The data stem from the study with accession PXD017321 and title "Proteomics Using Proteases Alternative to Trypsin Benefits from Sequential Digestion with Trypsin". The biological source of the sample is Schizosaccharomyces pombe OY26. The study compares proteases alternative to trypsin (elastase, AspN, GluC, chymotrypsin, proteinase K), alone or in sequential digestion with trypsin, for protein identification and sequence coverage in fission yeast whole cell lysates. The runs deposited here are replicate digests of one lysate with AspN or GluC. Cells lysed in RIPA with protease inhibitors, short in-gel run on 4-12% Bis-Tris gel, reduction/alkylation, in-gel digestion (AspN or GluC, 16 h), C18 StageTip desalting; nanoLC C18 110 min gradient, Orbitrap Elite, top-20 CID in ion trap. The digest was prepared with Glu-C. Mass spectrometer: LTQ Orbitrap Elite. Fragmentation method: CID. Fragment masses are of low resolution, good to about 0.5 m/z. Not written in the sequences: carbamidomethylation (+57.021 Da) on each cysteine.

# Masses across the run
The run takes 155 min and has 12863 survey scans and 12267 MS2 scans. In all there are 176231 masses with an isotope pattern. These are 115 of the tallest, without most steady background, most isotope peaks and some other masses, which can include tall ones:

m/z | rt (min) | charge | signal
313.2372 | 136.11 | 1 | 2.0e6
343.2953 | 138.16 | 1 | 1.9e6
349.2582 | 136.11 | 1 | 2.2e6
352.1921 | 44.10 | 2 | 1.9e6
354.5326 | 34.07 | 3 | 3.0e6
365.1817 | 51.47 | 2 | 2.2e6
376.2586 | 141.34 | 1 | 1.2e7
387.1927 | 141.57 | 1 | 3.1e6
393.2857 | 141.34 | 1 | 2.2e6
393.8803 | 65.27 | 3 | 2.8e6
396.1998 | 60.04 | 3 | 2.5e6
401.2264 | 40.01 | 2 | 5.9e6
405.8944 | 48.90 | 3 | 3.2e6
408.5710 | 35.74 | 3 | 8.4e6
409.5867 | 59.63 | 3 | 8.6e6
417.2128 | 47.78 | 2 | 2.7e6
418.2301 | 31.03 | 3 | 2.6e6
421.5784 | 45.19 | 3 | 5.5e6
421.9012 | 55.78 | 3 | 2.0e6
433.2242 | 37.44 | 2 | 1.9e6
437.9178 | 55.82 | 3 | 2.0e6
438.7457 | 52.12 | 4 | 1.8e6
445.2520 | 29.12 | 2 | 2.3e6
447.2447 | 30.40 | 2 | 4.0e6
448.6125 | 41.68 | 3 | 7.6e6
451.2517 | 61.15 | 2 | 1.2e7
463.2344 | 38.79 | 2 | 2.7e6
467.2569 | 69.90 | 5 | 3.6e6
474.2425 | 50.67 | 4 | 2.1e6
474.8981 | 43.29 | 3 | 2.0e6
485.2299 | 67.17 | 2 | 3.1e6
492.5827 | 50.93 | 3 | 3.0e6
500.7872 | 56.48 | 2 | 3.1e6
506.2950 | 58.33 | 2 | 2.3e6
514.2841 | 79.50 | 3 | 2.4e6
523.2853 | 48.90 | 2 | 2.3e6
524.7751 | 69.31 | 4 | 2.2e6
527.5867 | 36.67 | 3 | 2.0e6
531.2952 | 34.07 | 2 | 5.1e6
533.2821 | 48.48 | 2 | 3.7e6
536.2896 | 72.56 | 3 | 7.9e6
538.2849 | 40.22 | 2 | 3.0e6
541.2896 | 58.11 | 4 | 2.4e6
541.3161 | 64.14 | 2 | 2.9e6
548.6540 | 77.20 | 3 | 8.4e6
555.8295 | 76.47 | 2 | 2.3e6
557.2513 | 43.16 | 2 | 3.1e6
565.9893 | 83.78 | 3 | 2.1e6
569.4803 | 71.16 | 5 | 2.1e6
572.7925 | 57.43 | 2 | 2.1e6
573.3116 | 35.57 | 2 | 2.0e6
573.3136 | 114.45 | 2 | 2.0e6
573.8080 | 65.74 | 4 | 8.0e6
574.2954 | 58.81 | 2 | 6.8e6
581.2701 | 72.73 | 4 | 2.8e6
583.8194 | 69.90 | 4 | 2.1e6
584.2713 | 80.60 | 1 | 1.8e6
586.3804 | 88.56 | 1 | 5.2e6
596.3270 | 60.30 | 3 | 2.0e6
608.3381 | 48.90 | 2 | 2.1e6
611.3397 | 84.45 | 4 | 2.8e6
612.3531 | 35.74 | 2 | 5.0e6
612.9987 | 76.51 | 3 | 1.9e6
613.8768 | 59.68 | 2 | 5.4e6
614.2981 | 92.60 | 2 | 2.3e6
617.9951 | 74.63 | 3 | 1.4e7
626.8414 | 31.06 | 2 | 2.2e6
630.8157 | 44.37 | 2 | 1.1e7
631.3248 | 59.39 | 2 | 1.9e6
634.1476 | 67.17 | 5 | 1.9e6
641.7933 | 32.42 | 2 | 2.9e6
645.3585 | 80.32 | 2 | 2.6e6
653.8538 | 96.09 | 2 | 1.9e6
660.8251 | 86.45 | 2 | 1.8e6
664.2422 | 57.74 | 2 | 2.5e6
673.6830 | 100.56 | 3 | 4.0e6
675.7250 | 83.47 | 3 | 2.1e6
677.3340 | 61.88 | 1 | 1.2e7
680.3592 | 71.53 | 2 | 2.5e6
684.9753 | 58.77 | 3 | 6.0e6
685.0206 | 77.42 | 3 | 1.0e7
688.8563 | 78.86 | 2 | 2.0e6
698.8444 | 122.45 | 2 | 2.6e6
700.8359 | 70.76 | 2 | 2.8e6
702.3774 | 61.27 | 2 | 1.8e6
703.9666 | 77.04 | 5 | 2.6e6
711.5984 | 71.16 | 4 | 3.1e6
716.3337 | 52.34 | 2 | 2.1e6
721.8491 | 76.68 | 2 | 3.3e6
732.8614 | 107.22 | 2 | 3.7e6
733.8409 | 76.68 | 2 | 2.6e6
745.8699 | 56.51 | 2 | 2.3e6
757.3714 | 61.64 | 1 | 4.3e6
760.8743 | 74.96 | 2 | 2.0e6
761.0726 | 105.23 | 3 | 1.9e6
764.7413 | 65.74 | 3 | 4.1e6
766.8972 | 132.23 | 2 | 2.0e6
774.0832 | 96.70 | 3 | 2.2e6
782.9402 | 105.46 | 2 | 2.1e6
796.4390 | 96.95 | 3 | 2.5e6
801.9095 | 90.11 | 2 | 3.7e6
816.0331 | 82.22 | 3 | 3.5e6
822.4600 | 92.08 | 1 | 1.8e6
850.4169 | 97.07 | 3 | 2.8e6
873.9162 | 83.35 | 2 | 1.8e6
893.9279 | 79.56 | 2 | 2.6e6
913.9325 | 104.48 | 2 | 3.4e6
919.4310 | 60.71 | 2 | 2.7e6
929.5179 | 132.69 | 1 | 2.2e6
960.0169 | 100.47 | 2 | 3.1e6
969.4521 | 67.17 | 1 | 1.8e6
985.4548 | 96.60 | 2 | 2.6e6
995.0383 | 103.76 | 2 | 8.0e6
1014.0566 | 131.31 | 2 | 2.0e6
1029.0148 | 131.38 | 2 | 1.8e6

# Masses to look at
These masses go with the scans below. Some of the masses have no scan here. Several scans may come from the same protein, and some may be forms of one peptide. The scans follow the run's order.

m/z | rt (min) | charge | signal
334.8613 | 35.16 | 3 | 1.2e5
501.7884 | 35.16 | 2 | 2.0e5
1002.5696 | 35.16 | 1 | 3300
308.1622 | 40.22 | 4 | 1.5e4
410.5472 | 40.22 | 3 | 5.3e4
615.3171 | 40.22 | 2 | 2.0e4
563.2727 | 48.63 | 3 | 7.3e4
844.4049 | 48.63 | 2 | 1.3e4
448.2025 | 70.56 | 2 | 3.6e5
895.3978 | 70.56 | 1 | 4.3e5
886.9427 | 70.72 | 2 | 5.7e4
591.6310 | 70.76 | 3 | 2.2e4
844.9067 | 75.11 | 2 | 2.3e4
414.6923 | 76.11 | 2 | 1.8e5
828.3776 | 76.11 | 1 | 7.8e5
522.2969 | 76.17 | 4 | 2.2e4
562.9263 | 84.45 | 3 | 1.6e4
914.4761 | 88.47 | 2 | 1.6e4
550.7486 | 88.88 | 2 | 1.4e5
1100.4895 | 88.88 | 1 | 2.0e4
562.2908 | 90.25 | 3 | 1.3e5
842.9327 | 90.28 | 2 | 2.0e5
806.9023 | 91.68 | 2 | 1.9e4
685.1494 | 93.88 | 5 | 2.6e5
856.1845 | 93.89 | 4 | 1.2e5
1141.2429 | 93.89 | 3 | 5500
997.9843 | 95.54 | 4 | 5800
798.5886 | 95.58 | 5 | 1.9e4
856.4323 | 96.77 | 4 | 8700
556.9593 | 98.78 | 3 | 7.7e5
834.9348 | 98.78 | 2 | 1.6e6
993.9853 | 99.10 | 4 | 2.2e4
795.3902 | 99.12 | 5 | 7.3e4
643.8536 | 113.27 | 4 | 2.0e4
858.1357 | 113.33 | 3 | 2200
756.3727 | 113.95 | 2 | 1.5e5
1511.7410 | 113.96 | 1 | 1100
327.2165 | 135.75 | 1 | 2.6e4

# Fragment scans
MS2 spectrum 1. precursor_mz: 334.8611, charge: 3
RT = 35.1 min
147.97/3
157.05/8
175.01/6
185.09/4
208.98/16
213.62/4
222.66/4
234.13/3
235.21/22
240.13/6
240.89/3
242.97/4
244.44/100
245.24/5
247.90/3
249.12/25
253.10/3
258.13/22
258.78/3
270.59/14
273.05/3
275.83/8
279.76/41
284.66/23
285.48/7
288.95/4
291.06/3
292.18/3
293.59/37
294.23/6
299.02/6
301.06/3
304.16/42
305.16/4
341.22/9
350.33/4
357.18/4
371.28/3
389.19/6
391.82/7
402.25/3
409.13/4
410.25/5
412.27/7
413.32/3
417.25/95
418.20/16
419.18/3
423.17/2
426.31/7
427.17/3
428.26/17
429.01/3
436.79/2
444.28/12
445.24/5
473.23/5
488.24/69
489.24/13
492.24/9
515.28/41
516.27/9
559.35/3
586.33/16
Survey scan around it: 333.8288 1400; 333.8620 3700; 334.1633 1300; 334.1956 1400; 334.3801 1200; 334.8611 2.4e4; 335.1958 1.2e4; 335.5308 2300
Possible peptides:
#1 LRSSAAIRE (prob. 0.99)
From: Inosine-5'-monophosphate dehydrogenase (gua1, O14344)
Assigned peaks:
147.97,y1
244.44,y4++
249.12,b5-H2O++
258.13,b5++
284.66,b6-H2O++
293.59,b6++
304.16,y2
341.22,b7-H2O++
357.18,b3
417.25,y3
418.20,y3 isotope
428.26,b8++
444.28,b4
488.24,y4
489.24,y4 isotope
515.28,b5
516.27,b5 isotope
559.35,y5
586.33,b6

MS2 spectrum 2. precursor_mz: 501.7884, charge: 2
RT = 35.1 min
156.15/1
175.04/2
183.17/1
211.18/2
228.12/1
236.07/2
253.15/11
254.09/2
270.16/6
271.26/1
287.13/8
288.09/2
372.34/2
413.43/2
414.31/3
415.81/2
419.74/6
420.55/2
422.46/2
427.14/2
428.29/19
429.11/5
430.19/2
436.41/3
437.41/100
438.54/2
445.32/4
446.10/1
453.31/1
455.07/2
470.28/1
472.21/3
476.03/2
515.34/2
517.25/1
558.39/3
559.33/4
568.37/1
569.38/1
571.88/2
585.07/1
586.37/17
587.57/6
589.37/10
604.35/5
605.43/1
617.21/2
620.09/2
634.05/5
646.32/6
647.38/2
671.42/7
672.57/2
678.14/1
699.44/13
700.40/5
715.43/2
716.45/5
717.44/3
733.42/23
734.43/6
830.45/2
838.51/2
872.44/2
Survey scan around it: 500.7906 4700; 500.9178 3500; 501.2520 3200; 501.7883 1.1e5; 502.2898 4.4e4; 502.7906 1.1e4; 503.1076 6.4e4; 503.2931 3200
Same neutral mass as scan 1, in a different charge state and at about the same time. Recurring here: that scan's b6, b8++ and y5.
Possible peptides:
#1 LRSSAAIRE (prob. 0.99)
From: Inosine-5'-monophosphate dehydrogenase (gua1, O14344)
Assigned peaks:
253.15,b2-NH3
270.16,b2
287.13,y2-NH3
428.29,b8++
445.32,y8++
558.39,a6
559.33,y5
586.37,b6
587.57,b6 isotope
646.32,y6
647.38,y6 isotope
671.42,a7
699.44,b7
700.40,b7 isotope
716.45,y7-NH3
717.44,y7-NH3 isotope
733.42,y7
734.43,y7 isotope

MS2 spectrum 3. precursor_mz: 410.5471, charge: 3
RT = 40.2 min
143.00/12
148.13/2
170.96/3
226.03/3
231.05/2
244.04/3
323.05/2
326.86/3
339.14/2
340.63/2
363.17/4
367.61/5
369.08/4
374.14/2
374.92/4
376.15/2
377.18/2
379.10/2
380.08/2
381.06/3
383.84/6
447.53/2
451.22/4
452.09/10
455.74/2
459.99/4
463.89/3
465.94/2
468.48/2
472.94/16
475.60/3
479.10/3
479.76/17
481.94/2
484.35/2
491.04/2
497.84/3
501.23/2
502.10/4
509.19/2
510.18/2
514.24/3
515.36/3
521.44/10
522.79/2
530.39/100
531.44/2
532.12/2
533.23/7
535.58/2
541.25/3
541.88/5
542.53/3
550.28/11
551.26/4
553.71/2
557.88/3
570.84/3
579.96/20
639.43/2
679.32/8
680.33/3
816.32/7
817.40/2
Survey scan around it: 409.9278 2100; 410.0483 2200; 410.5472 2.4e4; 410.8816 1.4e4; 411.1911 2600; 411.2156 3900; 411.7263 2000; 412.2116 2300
Possible peptides:
#1 AVDKHEVRFE (prob. 0.99)
From: Inosine-5'-monophosphate dehydrogenase (gua1, O14344)
Assigned peaks:
143.00,a2
451.22,y3
472.94,y7++
521.44,y8-H2O++
530.39,y8++
541.88,b9++
550.28,y4
579.96,y9++
679.32,y5
816.32,y6
817.40,y6 isotope

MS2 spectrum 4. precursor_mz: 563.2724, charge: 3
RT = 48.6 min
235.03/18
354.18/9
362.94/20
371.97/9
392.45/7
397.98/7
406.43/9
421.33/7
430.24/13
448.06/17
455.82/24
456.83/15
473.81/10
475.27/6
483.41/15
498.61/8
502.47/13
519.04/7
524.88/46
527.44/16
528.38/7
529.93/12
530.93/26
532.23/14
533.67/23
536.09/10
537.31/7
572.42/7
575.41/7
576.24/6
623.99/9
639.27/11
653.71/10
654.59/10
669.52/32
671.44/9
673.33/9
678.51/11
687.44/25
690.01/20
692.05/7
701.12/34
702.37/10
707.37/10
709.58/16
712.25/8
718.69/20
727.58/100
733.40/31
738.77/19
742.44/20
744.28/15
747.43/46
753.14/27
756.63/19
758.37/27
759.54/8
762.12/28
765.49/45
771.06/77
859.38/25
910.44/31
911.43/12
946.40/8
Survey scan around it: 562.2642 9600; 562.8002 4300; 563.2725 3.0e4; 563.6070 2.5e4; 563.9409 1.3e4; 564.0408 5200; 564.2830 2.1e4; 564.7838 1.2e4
Possible peptides:
#1 GTGVNKNASTGRYFSE (prob. 0.99)
From: Inosine-5'-monophosphate dehydrogenase (gua1, O14344)
Assigned peaks:
235.03,y2
371.97,b8++
473.81,y8++
572.42,b12++
671.44,b7
687.44,y12++
701.12,y5
727.58,b14++
742.44,b8
758.37,y6
759.54,y6 isotope
765.49,y14++
771.06,b15++
859.38,y7
946.40,y8

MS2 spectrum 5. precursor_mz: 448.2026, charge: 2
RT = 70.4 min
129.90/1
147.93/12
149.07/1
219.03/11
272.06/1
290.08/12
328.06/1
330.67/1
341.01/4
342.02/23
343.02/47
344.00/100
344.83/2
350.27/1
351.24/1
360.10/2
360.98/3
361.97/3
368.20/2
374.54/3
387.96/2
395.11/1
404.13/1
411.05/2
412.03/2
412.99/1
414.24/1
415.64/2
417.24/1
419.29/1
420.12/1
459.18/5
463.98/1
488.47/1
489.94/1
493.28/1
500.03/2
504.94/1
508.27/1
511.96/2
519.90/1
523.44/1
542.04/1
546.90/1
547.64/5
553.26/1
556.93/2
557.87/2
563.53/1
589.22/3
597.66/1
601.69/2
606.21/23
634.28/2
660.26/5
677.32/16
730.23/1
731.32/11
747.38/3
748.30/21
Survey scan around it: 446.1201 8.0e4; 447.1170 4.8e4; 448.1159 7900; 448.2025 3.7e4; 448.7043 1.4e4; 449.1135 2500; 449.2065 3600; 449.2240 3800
Possible peptides:
#1 LNCAFAAE (prob. 0.90)
From: Probable pyruvate decarboxylase Pdc101 (pdc101, Q92345) (or a close relative)
Assigned peaks:
147.93,y1
219.03,y2
290.08,y3
360.10,a3
459.18,b4
589.22,b5-NH3
606.21,b5
660.26,b6-NH3
677.32,b6
731.32,b7-NH3
748.30,b7

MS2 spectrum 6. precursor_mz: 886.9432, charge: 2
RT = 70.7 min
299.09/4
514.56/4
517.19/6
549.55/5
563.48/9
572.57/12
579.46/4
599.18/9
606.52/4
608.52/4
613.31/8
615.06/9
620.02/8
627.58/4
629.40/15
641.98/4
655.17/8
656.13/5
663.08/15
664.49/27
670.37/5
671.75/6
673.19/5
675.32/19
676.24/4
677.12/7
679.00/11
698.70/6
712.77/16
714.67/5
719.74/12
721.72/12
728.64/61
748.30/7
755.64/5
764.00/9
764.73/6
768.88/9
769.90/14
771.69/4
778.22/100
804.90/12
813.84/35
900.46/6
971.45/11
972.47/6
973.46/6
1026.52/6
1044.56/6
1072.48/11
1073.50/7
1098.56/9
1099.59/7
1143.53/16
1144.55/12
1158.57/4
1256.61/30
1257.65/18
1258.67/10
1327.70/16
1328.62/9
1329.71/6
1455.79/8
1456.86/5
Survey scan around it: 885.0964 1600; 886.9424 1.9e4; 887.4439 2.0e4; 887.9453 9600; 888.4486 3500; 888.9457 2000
Possible peptides:
#1 VMACGRPQATAIAQVAE (prob. 0.99)
From: Inosine-5'-monophosphate dehydrogenase (gua1, O14344)
Assigned peaks:
517.19,y5
613.31,y6-NH3
664.49,b13++
675.32,b6
676.24,b6 isotope
728.64,b14++
778.22,b15++
813.84,b16++
900.46,b8
971.45,b9
972.47,b9 isotope
1044.56,a10
1072.48,b10
1073.50,b10 isotope
1098.56,y11
1099.59,y11 isotope
1143.53,b11
1144.55,b11 isotope
1256.61,b12
1257.65,b12 isotope
1327.70,b13
1328.62,b13 isotope
1455.79,b14
1456.86,b14 isotope

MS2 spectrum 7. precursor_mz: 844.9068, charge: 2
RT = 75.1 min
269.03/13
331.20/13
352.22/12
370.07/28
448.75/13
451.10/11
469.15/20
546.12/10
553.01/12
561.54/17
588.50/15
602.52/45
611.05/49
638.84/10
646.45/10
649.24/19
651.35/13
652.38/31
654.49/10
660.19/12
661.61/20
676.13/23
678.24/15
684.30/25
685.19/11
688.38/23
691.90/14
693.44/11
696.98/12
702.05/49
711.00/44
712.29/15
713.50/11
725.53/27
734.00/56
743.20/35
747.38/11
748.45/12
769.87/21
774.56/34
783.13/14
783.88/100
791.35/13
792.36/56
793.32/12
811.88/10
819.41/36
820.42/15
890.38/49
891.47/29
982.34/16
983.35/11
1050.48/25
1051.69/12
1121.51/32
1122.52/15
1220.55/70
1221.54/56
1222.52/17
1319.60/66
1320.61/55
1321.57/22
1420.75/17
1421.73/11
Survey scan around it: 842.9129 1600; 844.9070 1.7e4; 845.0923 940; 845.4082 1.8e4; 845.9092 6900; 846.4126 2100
Possible peptides:
#1 GYARSNGIACAVVTYS (prob. 0.99)
From: Probable pyruvate decarboxylase Pdc101 (pdc101, Q92345)
Assigned peaks:
269.03,y2
352.22,y3-H2O
370.07,y3
469.15,y4
611.05,b12++
649.24,b6
678.24,a7
688.38,b7-H2O
711.00,b14++
791.35,a8
792.36,b15++
819.41,b8
820.42,b8 isotope
890.38,b9
891.47,b9 isotope
1050.48,b10
1121.51,b11
1122.52,b11 isotope
1220.55,b12
1221.54,b12 isotope
1319.60,b13
1320.61,b13 isotope
1420.75,b14
1421.73,b14 isotope

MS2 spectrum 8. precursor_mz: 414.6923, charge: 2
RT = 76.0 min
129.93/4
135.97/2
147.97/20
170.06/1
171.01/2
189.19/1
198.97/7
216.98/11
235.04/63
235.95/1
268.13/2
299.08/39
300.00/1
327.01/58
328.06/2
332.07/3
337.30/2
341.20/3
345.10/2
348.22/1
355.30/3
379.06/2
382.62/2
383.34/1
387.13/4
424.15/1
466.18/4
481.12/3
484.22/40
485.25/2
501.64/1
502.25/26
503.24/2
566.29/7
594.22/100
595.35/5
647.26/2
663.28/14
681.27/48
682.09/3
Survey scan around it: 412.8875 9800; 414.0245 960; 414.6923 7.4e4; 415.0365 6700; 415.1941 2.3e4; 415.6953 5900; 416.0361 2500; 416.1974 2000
Possible peptides:
#1 YYPGLSE (prob. 0.99)
From: Probable pyruvate decarboxylase Pdc101 (pdc101, Q92345)
Assigned peaks:
129.93,y1-H2O
147.97,y1
216.98,y2-H2O
235.04,y2
299.08,a2
327.01,b2
387.13,y4-H2O
481.12,b4
502.25,y5
503.24,y5 isotope
566.29,a5
594.22,b5
595.35,b5 isotope
663.28,b6-H2O
681.27,b6
682.09,b6 isotope

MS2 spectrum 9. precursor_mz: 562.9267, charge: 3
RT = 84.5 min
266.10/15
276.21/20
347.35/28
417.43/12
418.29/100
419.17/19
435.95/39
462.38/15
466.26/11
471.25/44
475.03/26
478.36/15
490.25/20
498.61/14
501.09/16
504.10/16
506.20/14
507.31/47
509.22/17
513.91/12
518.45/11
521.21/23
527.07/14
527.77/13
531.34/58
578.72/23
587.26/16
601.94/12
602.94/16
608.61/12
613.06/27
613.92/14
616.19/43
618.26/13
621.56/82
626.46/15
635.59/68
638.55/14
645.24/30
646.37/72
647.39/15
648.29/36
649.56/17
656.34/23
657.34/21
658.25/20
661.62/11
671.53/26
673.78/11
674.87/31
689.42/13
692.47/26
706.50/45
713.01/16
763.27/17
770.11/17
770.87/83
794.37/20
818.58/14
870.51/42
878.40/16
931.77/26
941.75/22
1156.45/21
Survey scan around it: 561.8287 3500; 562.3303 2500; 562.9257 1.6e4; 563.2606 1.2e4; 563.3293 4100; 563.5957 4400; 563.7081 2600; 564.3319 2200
Possible peptides:
#1 GKEFWDDYDIAAKE (prob. 0.99)
From: tRNA pseudouridine synthase 1 (pus1, O94396)
Assigned peaks:
276.21,y2
347.35,y3
418.29,y4
419.17,y4 isotope
521.21,b8++
531.34,y5
578.72,b9++
626.46,b10-H2O++
635.59,b10++
646.37,y6
647.39,y6 isotope
648.29,b5
706.50,b12++
763.27,b6
878.40,b7
1156.45,b9

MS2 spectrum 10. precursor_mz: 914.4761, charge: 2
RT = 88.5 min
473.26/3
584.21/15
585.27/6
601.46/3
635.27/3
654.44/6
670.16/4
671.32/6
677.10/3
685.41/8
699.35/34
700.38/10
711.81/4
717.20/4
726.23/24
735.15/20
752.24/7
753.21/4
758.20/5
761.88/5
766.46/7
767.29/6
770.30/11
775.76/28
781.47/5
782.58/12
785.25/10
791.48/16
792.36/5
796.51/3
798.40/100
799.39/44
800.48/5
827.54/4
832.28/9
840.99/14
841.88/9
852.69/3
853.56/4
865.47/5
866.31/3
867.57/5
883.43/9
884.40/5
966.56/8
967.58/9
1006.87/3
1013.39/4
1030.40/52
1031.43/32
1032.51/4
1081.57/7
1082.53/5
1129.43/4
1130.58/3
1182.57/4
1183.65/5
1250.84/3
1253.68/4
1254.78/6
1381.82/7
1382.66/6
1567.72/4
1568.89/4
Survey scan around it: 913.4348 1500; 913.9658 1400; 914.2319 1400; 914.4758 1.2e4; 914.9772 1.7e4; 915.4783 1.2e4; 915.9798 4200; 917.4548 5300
Possible peptides:
#1 LRNSLDVPADTAQSVLE (prob. 0.99)
From: UBX domain-containing protein 10 (ucp10, O74498)
Assigned peaks:
584.21,b5
585.27,b5 isotope
671.32,a6
699.35,b6
700.38,b6 isotope
735.15,b14++
770.30,a7
781.47,b7-NH3
798.40,b7
799.39,b7 isotope
840.99,b16++
867.57,a8
966.56,b9
1013.39,y10-NH3
1030.40,y10
1031.43,y10 isotope
1081.57,b10
1082.53,b10 isotope
1129.43,y11
1130.58,y11 isotope
1182.57,b11
1253.68,b12
1381.82,b13
1382.66,b13 isotope
1567.72,b15
1568.89,b15 isotope

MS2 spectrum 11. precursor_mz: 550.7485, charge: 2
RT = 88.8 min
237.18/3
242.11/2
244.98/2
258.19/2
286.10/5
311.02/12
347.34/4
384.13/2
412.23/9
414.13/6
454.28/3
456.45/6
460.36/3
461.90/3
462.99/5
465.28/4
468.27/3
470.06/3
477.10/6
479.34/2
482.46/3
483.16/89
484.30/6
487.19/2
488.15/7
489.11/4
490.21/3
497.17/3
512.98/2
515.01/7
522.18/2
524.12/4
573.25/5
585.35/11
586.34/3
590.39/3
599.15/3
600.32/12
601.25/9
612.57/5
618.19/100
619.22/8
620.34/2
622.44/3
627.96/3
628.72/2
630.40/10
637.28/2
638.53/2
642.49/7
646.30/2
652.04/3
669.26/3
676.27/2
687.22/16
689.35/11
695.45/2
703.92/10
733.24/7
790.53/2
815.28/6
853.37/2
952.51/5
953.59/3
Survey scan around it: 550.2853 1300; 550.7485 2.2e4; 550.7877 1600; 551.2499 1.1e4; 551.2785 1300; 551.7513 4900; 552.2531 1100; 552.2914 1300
Possible peptides:
#1 GDIQGFATYE (prob. 0.99)
From: Inosine-5'-monophosphate dehydrogenase (gua1, O14344)
Assigned peaks:
258.19,a3
286.10,b3
311.02,y2
412.23,y3
414.13,b4
483.16,y4
484.30,y4 isotope
600.32,b6-H2O
618.19,b6
619.22,b6 isotope
630.40,y5
669.26,y6-H2O
687.22,y6
689.35,b7
815.28,y7

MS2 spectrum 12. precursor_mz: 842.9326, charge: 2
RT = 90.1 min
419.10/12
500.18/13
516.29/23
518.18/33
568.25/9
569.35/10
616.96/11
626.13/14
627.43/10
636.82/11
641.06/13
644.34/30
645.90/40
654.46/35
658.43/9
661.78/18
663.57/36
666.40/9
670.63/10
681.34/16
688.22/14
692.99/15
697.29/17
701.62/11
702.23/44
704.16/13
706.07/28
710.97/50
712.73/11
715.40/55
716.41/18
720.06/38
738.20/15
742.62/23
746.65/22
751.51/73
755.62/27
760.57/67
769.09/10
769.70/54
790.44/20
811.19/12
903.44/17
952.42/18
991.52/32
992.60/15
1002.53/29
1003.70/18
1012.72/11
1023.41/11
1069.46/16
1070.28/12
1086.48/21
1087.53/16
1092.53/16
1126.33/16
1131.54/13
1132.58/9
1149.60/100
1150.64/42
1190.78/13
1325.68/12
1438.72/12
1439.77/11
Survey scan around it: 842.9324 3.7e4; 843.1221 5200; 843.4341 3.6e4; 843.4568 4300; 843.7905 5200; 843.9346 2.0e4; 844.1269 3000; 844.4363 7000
Possible peptides:
#1 STM[Oxidation]TVGTYLAQRLVE (prob. 0.99)
From: Probable pyruvate decarboxylase Pdc101 (pdc101, Q92345)
Assigned peaks:
419.10,b4-H2O
516.29,y4
518.18,b5-H2O
644.34,y5
663.57,b12++
715.40,y6
716.41,y6 isotope
720.06,b13++
952.42,b9-H2O
991.52,y8
992.60,y8 isotope
1023.41,b10-H2O
1092.53,y9
1149.60,y10
1150.64,y10 isotope
1325.68,b12
1438.72,b13
1439.77,b13 isotope

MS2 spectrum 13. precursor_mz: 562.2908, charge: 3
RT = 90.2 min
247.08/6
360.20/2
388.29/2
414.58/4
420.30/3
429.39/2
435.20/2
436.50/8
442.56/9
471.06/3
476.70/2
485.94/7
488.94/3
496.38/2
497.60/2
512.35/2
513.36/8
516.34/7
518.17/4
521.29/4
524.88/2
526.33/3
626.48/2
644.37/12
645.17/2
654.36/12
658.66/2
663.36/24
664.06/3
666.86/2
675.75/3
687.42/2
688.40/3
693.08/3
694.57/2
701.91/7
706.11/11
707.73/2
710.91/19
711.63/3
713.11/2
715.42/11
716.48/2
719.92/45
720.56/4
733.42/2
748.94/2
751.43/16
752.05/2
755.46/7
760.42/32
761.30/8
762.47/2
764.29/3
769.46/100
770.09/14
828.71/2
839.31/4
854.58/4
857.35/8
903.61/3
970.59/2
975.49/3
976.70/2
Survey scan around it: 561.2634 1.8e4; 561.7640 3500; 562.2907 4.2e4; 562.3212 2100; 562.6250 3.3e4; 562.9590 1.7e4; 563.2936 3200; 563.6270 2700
The same neutral mass as scan 12, in a different charge state and at about the same time. Recurring here: that scan's b12++, b13++, y4, y5 and y6.
Possible peptides:
#1 STM[Oxidation]TVGTYLAQRLVE (prob. 0.99)
From: Probable pyruvate decarboxylase Pdc101 (pdc101, Q92345)
Assigned peaks:
247.08,y2
516.34,y4
521.29,b10++
644.37,y5
654.36,b12-H2O++
663.36,b12++
710.91,b13-H2O++
715.42,y6
716.48,y6 isotope
719.92,b13++
760.42,b14-H2O++
769.46,b14++
857.35,b8

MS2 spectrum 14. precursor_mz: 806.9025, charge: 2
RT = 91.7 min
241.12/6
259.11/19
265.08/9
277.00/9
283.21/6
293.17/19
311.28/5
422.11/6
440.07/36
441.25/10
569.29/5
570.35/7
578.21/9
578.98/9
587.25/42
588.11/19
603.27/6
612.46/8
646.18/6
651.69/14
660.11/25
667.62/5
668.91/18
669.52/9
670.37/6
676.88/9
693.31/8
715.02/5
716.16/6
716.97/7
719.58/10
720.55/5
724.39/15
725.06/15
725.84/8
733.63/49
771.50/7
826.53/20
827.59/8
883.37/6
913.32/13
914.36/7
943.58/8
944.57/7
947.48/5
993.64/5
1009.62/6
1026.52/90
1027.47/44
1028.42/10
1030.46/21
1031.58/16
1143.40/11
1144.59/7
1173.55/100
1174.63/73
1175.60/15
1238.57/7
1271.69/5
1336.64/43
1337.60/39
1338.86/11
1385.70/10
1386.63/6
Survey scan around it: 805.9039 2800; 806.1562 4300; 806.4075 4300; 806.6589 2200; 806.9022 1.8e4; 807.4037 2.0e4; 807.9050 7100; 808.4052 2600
Possible peptides:
#1 NINQLSRSLFYEE (prob. 0.99)
From: tRNA pseudouridine synthase 1 (pus1, O94396)
Assigned peaks:
259.11,y2-H2O
277.00,y2
422.11,y3-H2O
440.07,y3
441.25,y3 isotope
569.29,y4-H2O
587.25,y4
588.11,y4 isotope
668.91,b11++
693.31,y11++
733.63,b12++
826.53,b7
827.59,b7 isotope
913.32,b8
914.36,b8 isotope
943.58,y7
1009.62,b9-NH3
1026.52,b9
1027.47,b9 isotope
1030.46,y8
1031.58,y8 isotope
1143.40,y9
1144.59,y9 isotope
1173.55,b10
1174.63,b10 isotope
1271.69,y10
1336.64,b11
1337.60,b11 isotope
1385.70,y11
1386.63,y11 isotope

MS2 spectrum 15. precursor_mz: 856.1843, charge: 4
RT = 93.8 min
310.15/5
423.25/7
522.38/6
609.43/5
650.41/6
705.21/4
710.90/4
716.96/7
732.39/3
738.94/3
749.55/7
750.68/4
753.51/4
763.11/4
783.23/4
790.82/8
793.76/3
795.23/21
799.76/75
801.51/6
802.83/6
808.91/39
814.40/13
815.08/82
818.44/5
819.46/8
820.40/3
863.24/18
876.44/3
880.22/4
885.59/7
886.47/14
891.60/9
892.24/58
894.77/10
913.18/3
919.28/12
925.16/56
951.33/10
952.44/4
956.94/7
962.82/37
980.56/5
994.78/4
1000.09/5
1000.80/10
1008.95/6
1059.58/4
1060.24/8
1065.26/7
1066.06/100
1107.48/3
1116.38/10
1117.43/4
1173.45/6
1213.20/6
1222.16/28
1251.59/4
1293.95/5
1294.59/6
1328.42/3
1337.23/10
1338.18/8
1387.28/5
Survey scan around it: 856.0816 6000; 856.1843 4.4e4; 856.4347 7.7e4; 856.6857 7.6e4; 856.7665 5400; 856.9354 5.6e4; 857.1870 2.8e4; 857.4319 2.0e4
Possible peptides:
#1 NLPVILVSGSPNTNDLSSGHLLHHTLGTHDFE (prob. 0.99)
From: Probable pyruvate decarboxylase Pdc101 (pdc101, Q92345)
Assigned peaks:
650.41,b6
705.21,y6
732.39,b7-NH3
749.55,b7
750.68,b7 isotope
808.91,b16-H2O++ or y22-H2O+++
815.08,y22+++
819.46,b8-NH3
820.40,b8-NH3 isotope
876.44,b9-NH3
892.24,y25+++
894.77,y16++
919.28,y8
951.33,y17++
962.82,y27+++
980.56,b10
1116.38,y20++
1337.23,y25++

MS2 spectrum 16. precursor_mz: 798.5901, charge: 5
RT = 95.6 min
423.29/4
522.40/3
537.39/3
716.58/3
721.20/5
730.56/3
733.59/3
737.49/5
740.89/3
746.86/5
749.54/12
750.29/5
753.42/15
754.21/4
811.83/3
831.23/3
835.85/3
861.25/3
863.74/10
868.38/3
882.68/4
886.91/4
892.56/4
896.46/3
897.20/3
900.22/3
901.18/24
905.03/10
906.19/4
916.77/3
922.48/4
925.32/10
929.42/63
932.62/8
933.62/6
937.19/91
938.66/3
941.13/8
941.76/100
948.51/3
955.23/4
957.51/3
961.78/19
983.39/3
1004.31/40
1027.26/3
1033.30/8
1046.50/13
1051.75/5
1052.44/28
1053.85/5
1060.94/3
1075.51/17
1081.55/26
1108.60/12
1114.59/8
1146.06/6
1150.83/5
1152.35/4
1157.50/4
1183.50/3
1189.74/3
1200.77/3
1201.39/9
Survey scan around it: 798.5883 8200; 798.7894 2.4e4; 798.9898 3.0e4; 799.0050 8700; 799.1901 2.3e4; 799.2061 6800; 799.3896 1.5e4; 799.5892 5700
Possible peptides:
#1 NLPVILVSGSPNTNDLSSGHLLHHTLGTHDFEYQM[Oxidation]E (prob. 0.90)
From: Probable pyruvate decarboxylase Pdc101 (pdc101, Q92345)
Assigned peaks:
423.29,y3
537.39,b5
749.54,b7
905.03,b18++
937.19,y15++

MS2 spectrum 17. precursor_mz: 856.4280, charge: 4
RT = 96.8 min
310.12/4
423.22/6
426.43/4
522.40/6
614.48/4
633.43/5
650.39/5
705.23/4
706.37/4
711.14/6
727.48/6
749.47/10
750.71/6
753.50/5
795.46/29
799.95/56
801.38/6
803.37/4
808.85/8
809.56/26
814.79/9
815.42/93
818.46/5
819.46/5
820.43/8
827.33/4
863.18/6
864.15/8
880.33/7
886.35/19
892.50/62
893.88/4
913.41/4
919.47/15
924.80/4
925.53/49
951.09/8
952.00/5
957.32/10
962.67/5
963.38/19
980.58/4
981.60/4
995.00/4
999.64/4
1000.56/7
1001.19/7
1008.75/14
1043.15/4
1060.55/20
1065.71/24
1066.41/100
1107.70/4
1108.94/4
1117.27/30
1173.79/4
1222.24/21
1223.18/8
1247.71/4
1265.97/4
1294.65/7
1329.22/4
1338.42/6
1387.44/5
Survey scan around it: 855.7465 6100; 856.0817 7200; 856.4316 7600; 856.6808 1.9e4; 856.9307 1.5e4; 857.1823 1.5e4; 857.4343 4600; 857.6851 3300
Compared with scan 15, the neutral mass is about 0.97 Da heavier. Shared peaks include scan 15's b6, b7, b10, y6, y8, y17++, y22+++ and y25+++.
Possible peptides:
#1 NLPVILVSGSPNTN[Deamidated]DLSSGHLLHHTLGTHDFE (prob. 0.55)
#2 NLPVILVSGSPN[Deamidated]TNDLSSGHLLHHTLGTHDFE (prob. 0.35)
From: Probable pyruvate decarboxylase Pdc101 (pdc101, Q92345)
Assigned peaks (first sequence):
633.43,b6-NH3
650.39,b6
705.23,y6
749.47,b7
815.42,y22+++
819.46,b8-NH3
886.35,y25-H2O+++
892.50,y25+++
919.47,y8
951.09,y17++
980.58,b10
1008.75,y18++
1060.55,b11-NH3
1066.41,y19++
1222.24,y22++
1387.44,y26++

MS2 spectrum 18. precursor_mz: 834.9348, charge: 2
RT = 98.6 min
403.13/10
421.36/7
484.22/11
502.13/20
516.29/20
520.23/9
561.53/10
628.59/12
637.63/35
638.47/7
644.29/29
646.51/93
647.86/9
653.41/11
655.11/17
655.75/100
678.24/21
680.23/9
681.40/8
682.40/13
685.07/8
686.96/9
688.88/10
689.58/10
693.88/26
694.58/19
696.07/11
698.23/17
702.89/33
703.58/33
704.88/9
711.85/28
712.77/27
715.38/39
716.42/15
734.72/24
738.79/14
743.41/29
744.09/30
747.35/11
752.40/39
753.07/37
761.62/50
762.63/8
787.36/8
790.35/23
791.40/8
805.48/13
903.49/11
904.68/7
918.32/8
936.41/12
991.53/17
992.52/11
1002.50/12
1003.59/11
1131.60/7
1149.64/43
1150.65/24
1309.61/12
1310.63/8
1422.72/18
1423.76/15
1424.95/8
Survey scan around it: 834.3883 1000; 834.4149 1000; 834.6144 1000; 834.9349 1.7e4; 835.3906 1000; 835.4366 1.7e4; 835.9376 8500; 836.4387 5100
Relative to scan 13, this peptide measures about 16.00 Da lighter. The peaks in common include scan 13's y4, y5 and y6. Shifted by that mass, divided by the ion's charge: scan 13's b13++ to 711.85, b14++ to 761.62.
Possible peptides:
#1 STMTVGTYLAQRLVE (prob. 0.99)
From: Probable pyruvate decarboxylase Pdc101 (pdc101, Q92345)
Assigned peaks:
403.13,b4-H2O
502.13,b5-H2O
516.29,y4
520.23,b5
644.29,y5
678.24,b7
711.85,b13++
715.38,y6
716.42,y6 isotope
761.62,b14++
936.41,b9-H2O
991.53,y8
992.52,y8 isotope
1131.60,y10-H2O
1149.64,y10
1150.65,y10 isotope
1309.61,b12
1310.63,b12 isotope
1422.72,b13
1423.76,b13 isotope

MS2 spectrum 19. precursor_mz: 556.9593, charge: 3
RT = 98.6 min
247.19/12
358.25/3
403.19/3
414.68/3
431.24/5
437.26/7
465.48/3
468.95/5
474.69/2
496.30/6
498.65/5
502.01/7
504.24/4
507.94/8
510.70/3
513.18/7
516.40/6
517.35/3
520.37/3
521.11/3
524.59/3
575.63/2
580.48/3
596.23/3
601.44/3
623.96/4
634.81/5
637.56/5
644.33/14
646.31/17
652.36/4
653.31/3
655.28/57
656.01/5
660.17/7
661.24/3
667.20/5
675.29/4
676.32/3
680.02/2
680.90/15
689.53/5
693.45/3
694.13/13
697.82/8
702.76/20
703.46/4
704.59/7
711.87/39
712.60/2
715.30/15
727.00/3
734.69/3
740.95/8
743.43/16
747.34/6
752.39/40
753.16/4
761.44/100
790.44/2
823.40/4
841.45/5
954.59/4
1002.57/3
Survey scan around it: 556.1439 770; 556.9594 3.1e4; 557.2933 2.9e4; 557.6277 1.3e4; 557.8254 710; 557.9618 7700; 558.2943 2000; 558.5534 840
The same neutral mass as scan 18, in a different charge state and at about the same time. The peaks in common include scan 18's b5, b13++, b14++, y4, y5 and y6.
Possible peptides:
#1 STMTVGTYLAQRLVE (prob. 0.99)
From: Probable pyruvate decarboxylase Pdc101 (pdc101, Q92345)
Assigned peaks:
247.19,y2
403.19,b4-H2O
496.30,y8++
516.40,y4
520.37,b5
644.33,y5
646.31,b12-H2O++
655.28,b12++
702.76,b13-H2O++
711.87,b13++
715.30,y6
740.95,y13++
752.39,b14-H2O++
761.44,b14++
841.45,b8
954.59,b9

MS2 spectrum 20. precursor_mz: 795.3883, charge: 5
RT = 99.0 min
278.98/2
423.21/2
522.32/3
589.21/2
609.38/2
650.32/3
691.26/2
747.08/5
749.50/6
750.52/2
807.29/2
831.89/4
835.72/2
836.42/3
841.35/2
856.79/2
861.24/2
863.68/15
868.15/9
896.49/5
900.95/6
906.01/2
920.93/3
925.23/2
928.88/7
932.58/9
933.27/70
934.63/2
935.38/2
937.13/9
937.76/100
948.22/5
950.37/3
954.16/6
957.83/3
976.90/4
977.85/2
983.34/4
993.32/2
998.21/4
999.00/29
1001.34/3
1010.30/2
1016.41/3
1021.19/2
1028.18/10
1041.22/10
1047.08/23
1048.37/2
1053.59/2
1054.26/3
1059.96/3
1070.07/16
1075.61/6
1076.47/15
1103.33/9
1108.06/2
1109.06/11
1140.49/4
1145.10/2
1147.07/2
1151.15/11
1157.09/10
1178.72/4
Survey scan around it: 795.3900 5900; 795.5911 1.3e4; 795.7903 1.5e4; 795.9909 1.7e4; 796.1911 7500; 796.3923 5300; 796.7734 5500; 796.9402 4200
Possible peptides:
#1 NLPVILVSGSPNTNDLSSGHLLHHTLGTHDFEYQME (prob. 0.90)
From: Probable pyruvate decarboxylase Pdc101 (pdc101, Q92345)
Assigned peaks:
278.98,y2
650.32,b6
749.50,b7
750.52,b7 isotope
836.42,b8
933.27,b19++

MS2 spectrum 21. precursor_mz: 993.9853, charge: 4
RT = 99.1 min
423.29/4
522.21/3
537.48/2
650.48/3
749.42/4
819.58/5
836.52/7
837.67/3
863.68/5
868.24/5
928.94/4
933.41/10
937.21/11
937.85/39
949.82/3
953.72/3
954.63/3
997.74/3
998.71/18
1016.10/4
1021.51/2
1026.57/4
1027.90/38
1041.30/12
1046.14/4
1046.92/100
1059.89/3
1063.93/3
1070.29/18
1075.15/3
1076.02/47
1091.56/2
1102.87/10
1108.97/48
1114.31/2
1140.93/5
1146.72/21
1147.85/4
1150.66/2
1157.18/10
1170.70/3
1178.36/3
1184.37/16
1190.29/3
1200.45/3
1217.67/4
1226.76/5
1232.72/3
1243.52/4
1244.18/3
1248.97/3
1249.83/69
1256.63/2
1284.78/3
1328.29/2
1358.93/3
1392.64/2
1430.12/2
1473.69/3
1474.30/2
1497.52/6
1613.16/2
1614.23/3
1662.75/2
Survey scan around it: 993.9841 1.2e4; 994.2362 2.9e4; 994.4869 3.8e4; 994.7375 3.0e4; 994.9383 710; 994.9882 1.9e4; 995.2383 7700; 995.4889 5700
Same neutral mass as scan 20, at another charge and at about the same time. Recurring here: scan 20's b6, b7, b8 and b19++.
Possible peptides:
#1 NLPVILVSGSPNTNDLSSGHLLHHTLGTHDFEYQME (prob. 0.90)
From: Probable pyruvate decarboxylase Pdc101 (pdc101, Q92345)
Assigned peaks:
537.48,b5
650.48,b6
749.42,b7
819.58,b8-NH3
836.52,b8
837.67,b8 isotope
933.41,b19++
998.71,y26+++
1027.90,y27+++
1046.92,y28+++
1102.87,y30-H2O+++ or y30-NH3+++
1108.97,y30+++
1226.76,y21++
1256.63,y10

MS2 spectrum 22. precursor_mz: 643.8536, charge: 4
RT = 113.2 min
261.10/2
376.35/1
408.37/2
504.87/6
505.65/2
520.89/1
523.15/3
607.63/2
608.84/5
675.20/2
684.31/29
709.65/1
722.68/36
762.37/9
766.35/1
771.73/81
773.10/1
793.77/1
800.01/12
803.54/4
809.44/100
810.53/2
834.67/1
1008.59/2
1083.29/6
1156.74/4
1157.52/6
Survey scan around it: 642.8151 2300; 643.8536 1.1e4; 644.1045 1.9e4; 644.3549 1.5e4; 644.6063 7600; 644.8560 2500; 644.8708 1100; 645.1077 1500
Possible peptides:
#1 IGIKNHFVVPGDYNLRLLDFLE (prob. 0.90)
From: Probable pyruvate decarboxylase Pdc101 (pdc101, Q92345)
Assigned peaks:
261.10,y2
504.87,b9++
523.15,y4
608.84,b16+++
684.31,b18+++
722.68,b19+++
771.73,b20+++
809.44,b21+++
1008.59,b9
1083.29,b19++
1156.74,b20++

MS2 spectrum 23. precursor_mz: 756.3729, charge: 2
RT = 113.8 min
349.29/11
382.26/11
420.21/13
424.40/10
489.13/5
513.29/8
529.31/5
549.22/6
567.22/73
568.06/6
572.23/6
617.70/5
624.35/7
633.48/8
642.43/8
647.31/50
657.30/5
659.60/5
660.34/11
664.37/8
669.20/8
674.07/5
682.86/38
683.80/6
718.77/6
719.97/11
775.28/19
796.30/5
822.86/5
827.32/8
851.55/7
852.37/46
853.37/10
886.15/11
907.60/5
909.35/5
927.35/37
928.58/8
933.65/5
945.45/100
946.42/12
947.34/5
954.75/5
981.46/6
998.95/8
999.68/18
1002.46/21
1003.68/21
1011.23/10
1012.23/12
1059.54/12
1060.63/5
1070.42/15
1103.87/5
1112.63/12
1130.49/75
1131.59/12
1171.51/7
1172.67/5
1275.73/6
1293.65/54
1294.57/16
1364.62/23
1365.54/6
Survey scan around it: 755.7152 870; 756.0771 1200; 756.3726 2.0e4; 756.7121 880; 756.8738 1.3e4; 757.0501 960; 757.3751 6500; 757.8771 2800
Possible peptides:
#1 VGALTAFDGIGGAYAE (prob. 0.99)
From: Probable pyruvate decarboxylase Pdc101 (pdc101, Q92345)
Assigned peaks:
382.26,y3
513.29,b6
549.22,y6-H2O
567.22,y6
568.06,y6 isotope
642.43,b7-H2O
660.34,b7
775.28,b8
852.37,y9
853.37,y9 isotope
945.45,b10
946.42,b10 isotope
981.46,y10-H2O
1002.46,b11
1059.54,b12
1060.63,b12 isotope
1070.42,y11
1112.63,b13-H2O
1130.49,b13
1131.59,b13 isotope
1171.51,y12
1172.67,y12 isotope
1275.73,b14-H2O
1293.65,b14
1294.57,b14 isotope
1364.62,b15
1365.54,b15 isotope

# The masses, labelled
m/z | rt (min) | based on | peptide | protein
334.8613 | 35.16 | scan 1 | LRSSAAIRE | gua1
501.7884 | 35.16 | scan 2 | LRSSAAIRE | gua1
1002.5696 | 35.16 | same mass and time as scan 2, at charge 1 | LRSSAAIRE | gua1
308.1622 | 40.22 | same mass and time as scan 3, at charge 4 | AVDKHEVRFE | gua1
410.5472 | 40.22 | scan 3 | AVDKHEVRFE | gua1
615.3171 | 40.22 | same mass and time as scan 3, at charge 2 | AVDKHEVRFE | gua1
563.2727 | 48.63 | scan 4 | GTGVNKNASTGRYFSE | gua1
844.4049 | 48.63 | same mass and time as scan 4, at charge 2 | GTGVNKNASTGRYFSE | gua1
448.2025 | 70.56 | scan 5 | LNCAFAAE | pdc101 (or a close relative)
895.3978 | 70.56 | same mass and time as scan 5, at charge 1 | LNCAFAAE | pdc101 (or a close relative)
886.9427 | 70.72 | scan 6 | VMACGRPQATAIAQVAE | gua1
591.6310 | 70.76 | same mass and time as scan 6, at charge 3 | VMACGRPQATAIAQVAE | gua1
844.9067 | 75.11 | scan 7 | GYARSNGIACAVVTYS | pdc101
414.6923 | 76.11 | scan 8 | YYPGLSE | pdc101
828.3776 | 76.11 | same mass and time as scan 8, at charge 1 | YYPGLSE | pdc101
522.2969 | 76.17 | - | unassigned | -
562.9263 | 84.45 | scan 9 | GKEFWDDYDIAAKE | pus1
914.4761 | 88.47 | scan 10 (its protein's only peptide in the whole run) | LRNSLDVPADTAQSVLE | ucp10 (rests on one peptide)
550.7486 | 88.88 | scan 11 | GDIQGFATYE | gua1
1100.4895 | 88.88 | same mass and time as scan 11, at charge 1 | GDIQGFATYE | gua1
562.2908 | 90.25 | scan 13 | STM[Oxidation]TVGTYLAQRLVE | pdc101
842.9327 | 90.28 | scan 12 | STM[Oxidation]TVGTYLAQRLVE | pdc101
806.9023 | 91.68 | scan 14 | NINQLSRSLFYEE | pus1
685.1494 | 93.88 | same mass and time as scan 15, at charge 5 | NLPVILVSGSPNTNDLSSGHLLHHTLGTHDFE | pdc101
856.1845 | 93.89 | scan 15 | NLPVILVSGSPNTNDLSSGHLLHHTLGTHDFE | pdc101
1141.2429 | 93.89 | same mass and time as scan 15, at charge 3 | NLPVILVSGSPNTNDLSSGHLLHHTLGTHDFE | pdc101
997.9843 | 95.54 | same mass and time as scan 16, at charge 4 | NLPVILVSGSPNTNDLSSGHLLHHTLGTHDFEYQM[Oxidation]E | pdc101
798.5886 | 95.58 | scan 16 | NLPVILVSGSPNTNDLSSGHLLHHTLGTHDFEYQM[Oxidation]E | pdc101
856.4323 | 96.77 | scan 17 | NLPVILVSGSPNTN[Deamidated]DLSSGHLLHHTLGTHDFE (site uncertain) | pdc101
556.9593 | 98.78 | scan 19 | STMTVGTYLAQRLVE | pdc101
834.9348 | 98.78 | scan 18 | STMTVGTYLAQRLVE | pdc101
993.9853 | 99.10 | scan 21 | NLPVILVSGSPNTNDLSSGHLLHHTLGTHDFEYQME | pdc101
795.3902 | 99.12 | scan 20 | NLPVILVSGSPNTNDLSSGHLLHHTLGTHDFEYQME | pdc101
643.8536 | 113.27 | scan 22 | IGIKNHFVVPGDYNLRLLDFLE | pdc101
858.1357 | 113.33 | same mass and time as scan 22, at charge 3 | IGIKNHFVVPGDYNLRLLDFLE | pdc101
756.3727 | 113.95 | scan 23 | VGALTAFDGIGGAYAE | pdc101
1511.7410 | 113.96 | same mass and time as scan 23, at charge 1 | VGALTAFDGIGGAYAE | pdc101
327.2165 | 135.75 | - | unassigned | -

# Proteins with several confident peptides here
- Scans 1, 2, 3, 4, 6 and 11: 5 peptides of Inosine-5'-monophosphate dehydrogenase (gua1, O14344). These scans cover residues 342-358, 428-443 and 492-520 of its 524 residues.
- Scans 5, 7, 8, 12, 13, 15, 16, 17, 18, 19, 20, 21, 22 and 23: 8 peptides of Probable pyruvate decarboxylase Pdc101 (pdc101, Q92345). These scans cover residues 7-50 and 57-132 of its 569 residues. 1 of the peptides could also come from a close relative.
- Scans 9 and 14: 2 peptides of tRNA pseudouridine synthase 1 (pus1, O94396). These scans cover residues 196-222 of its 534 residues.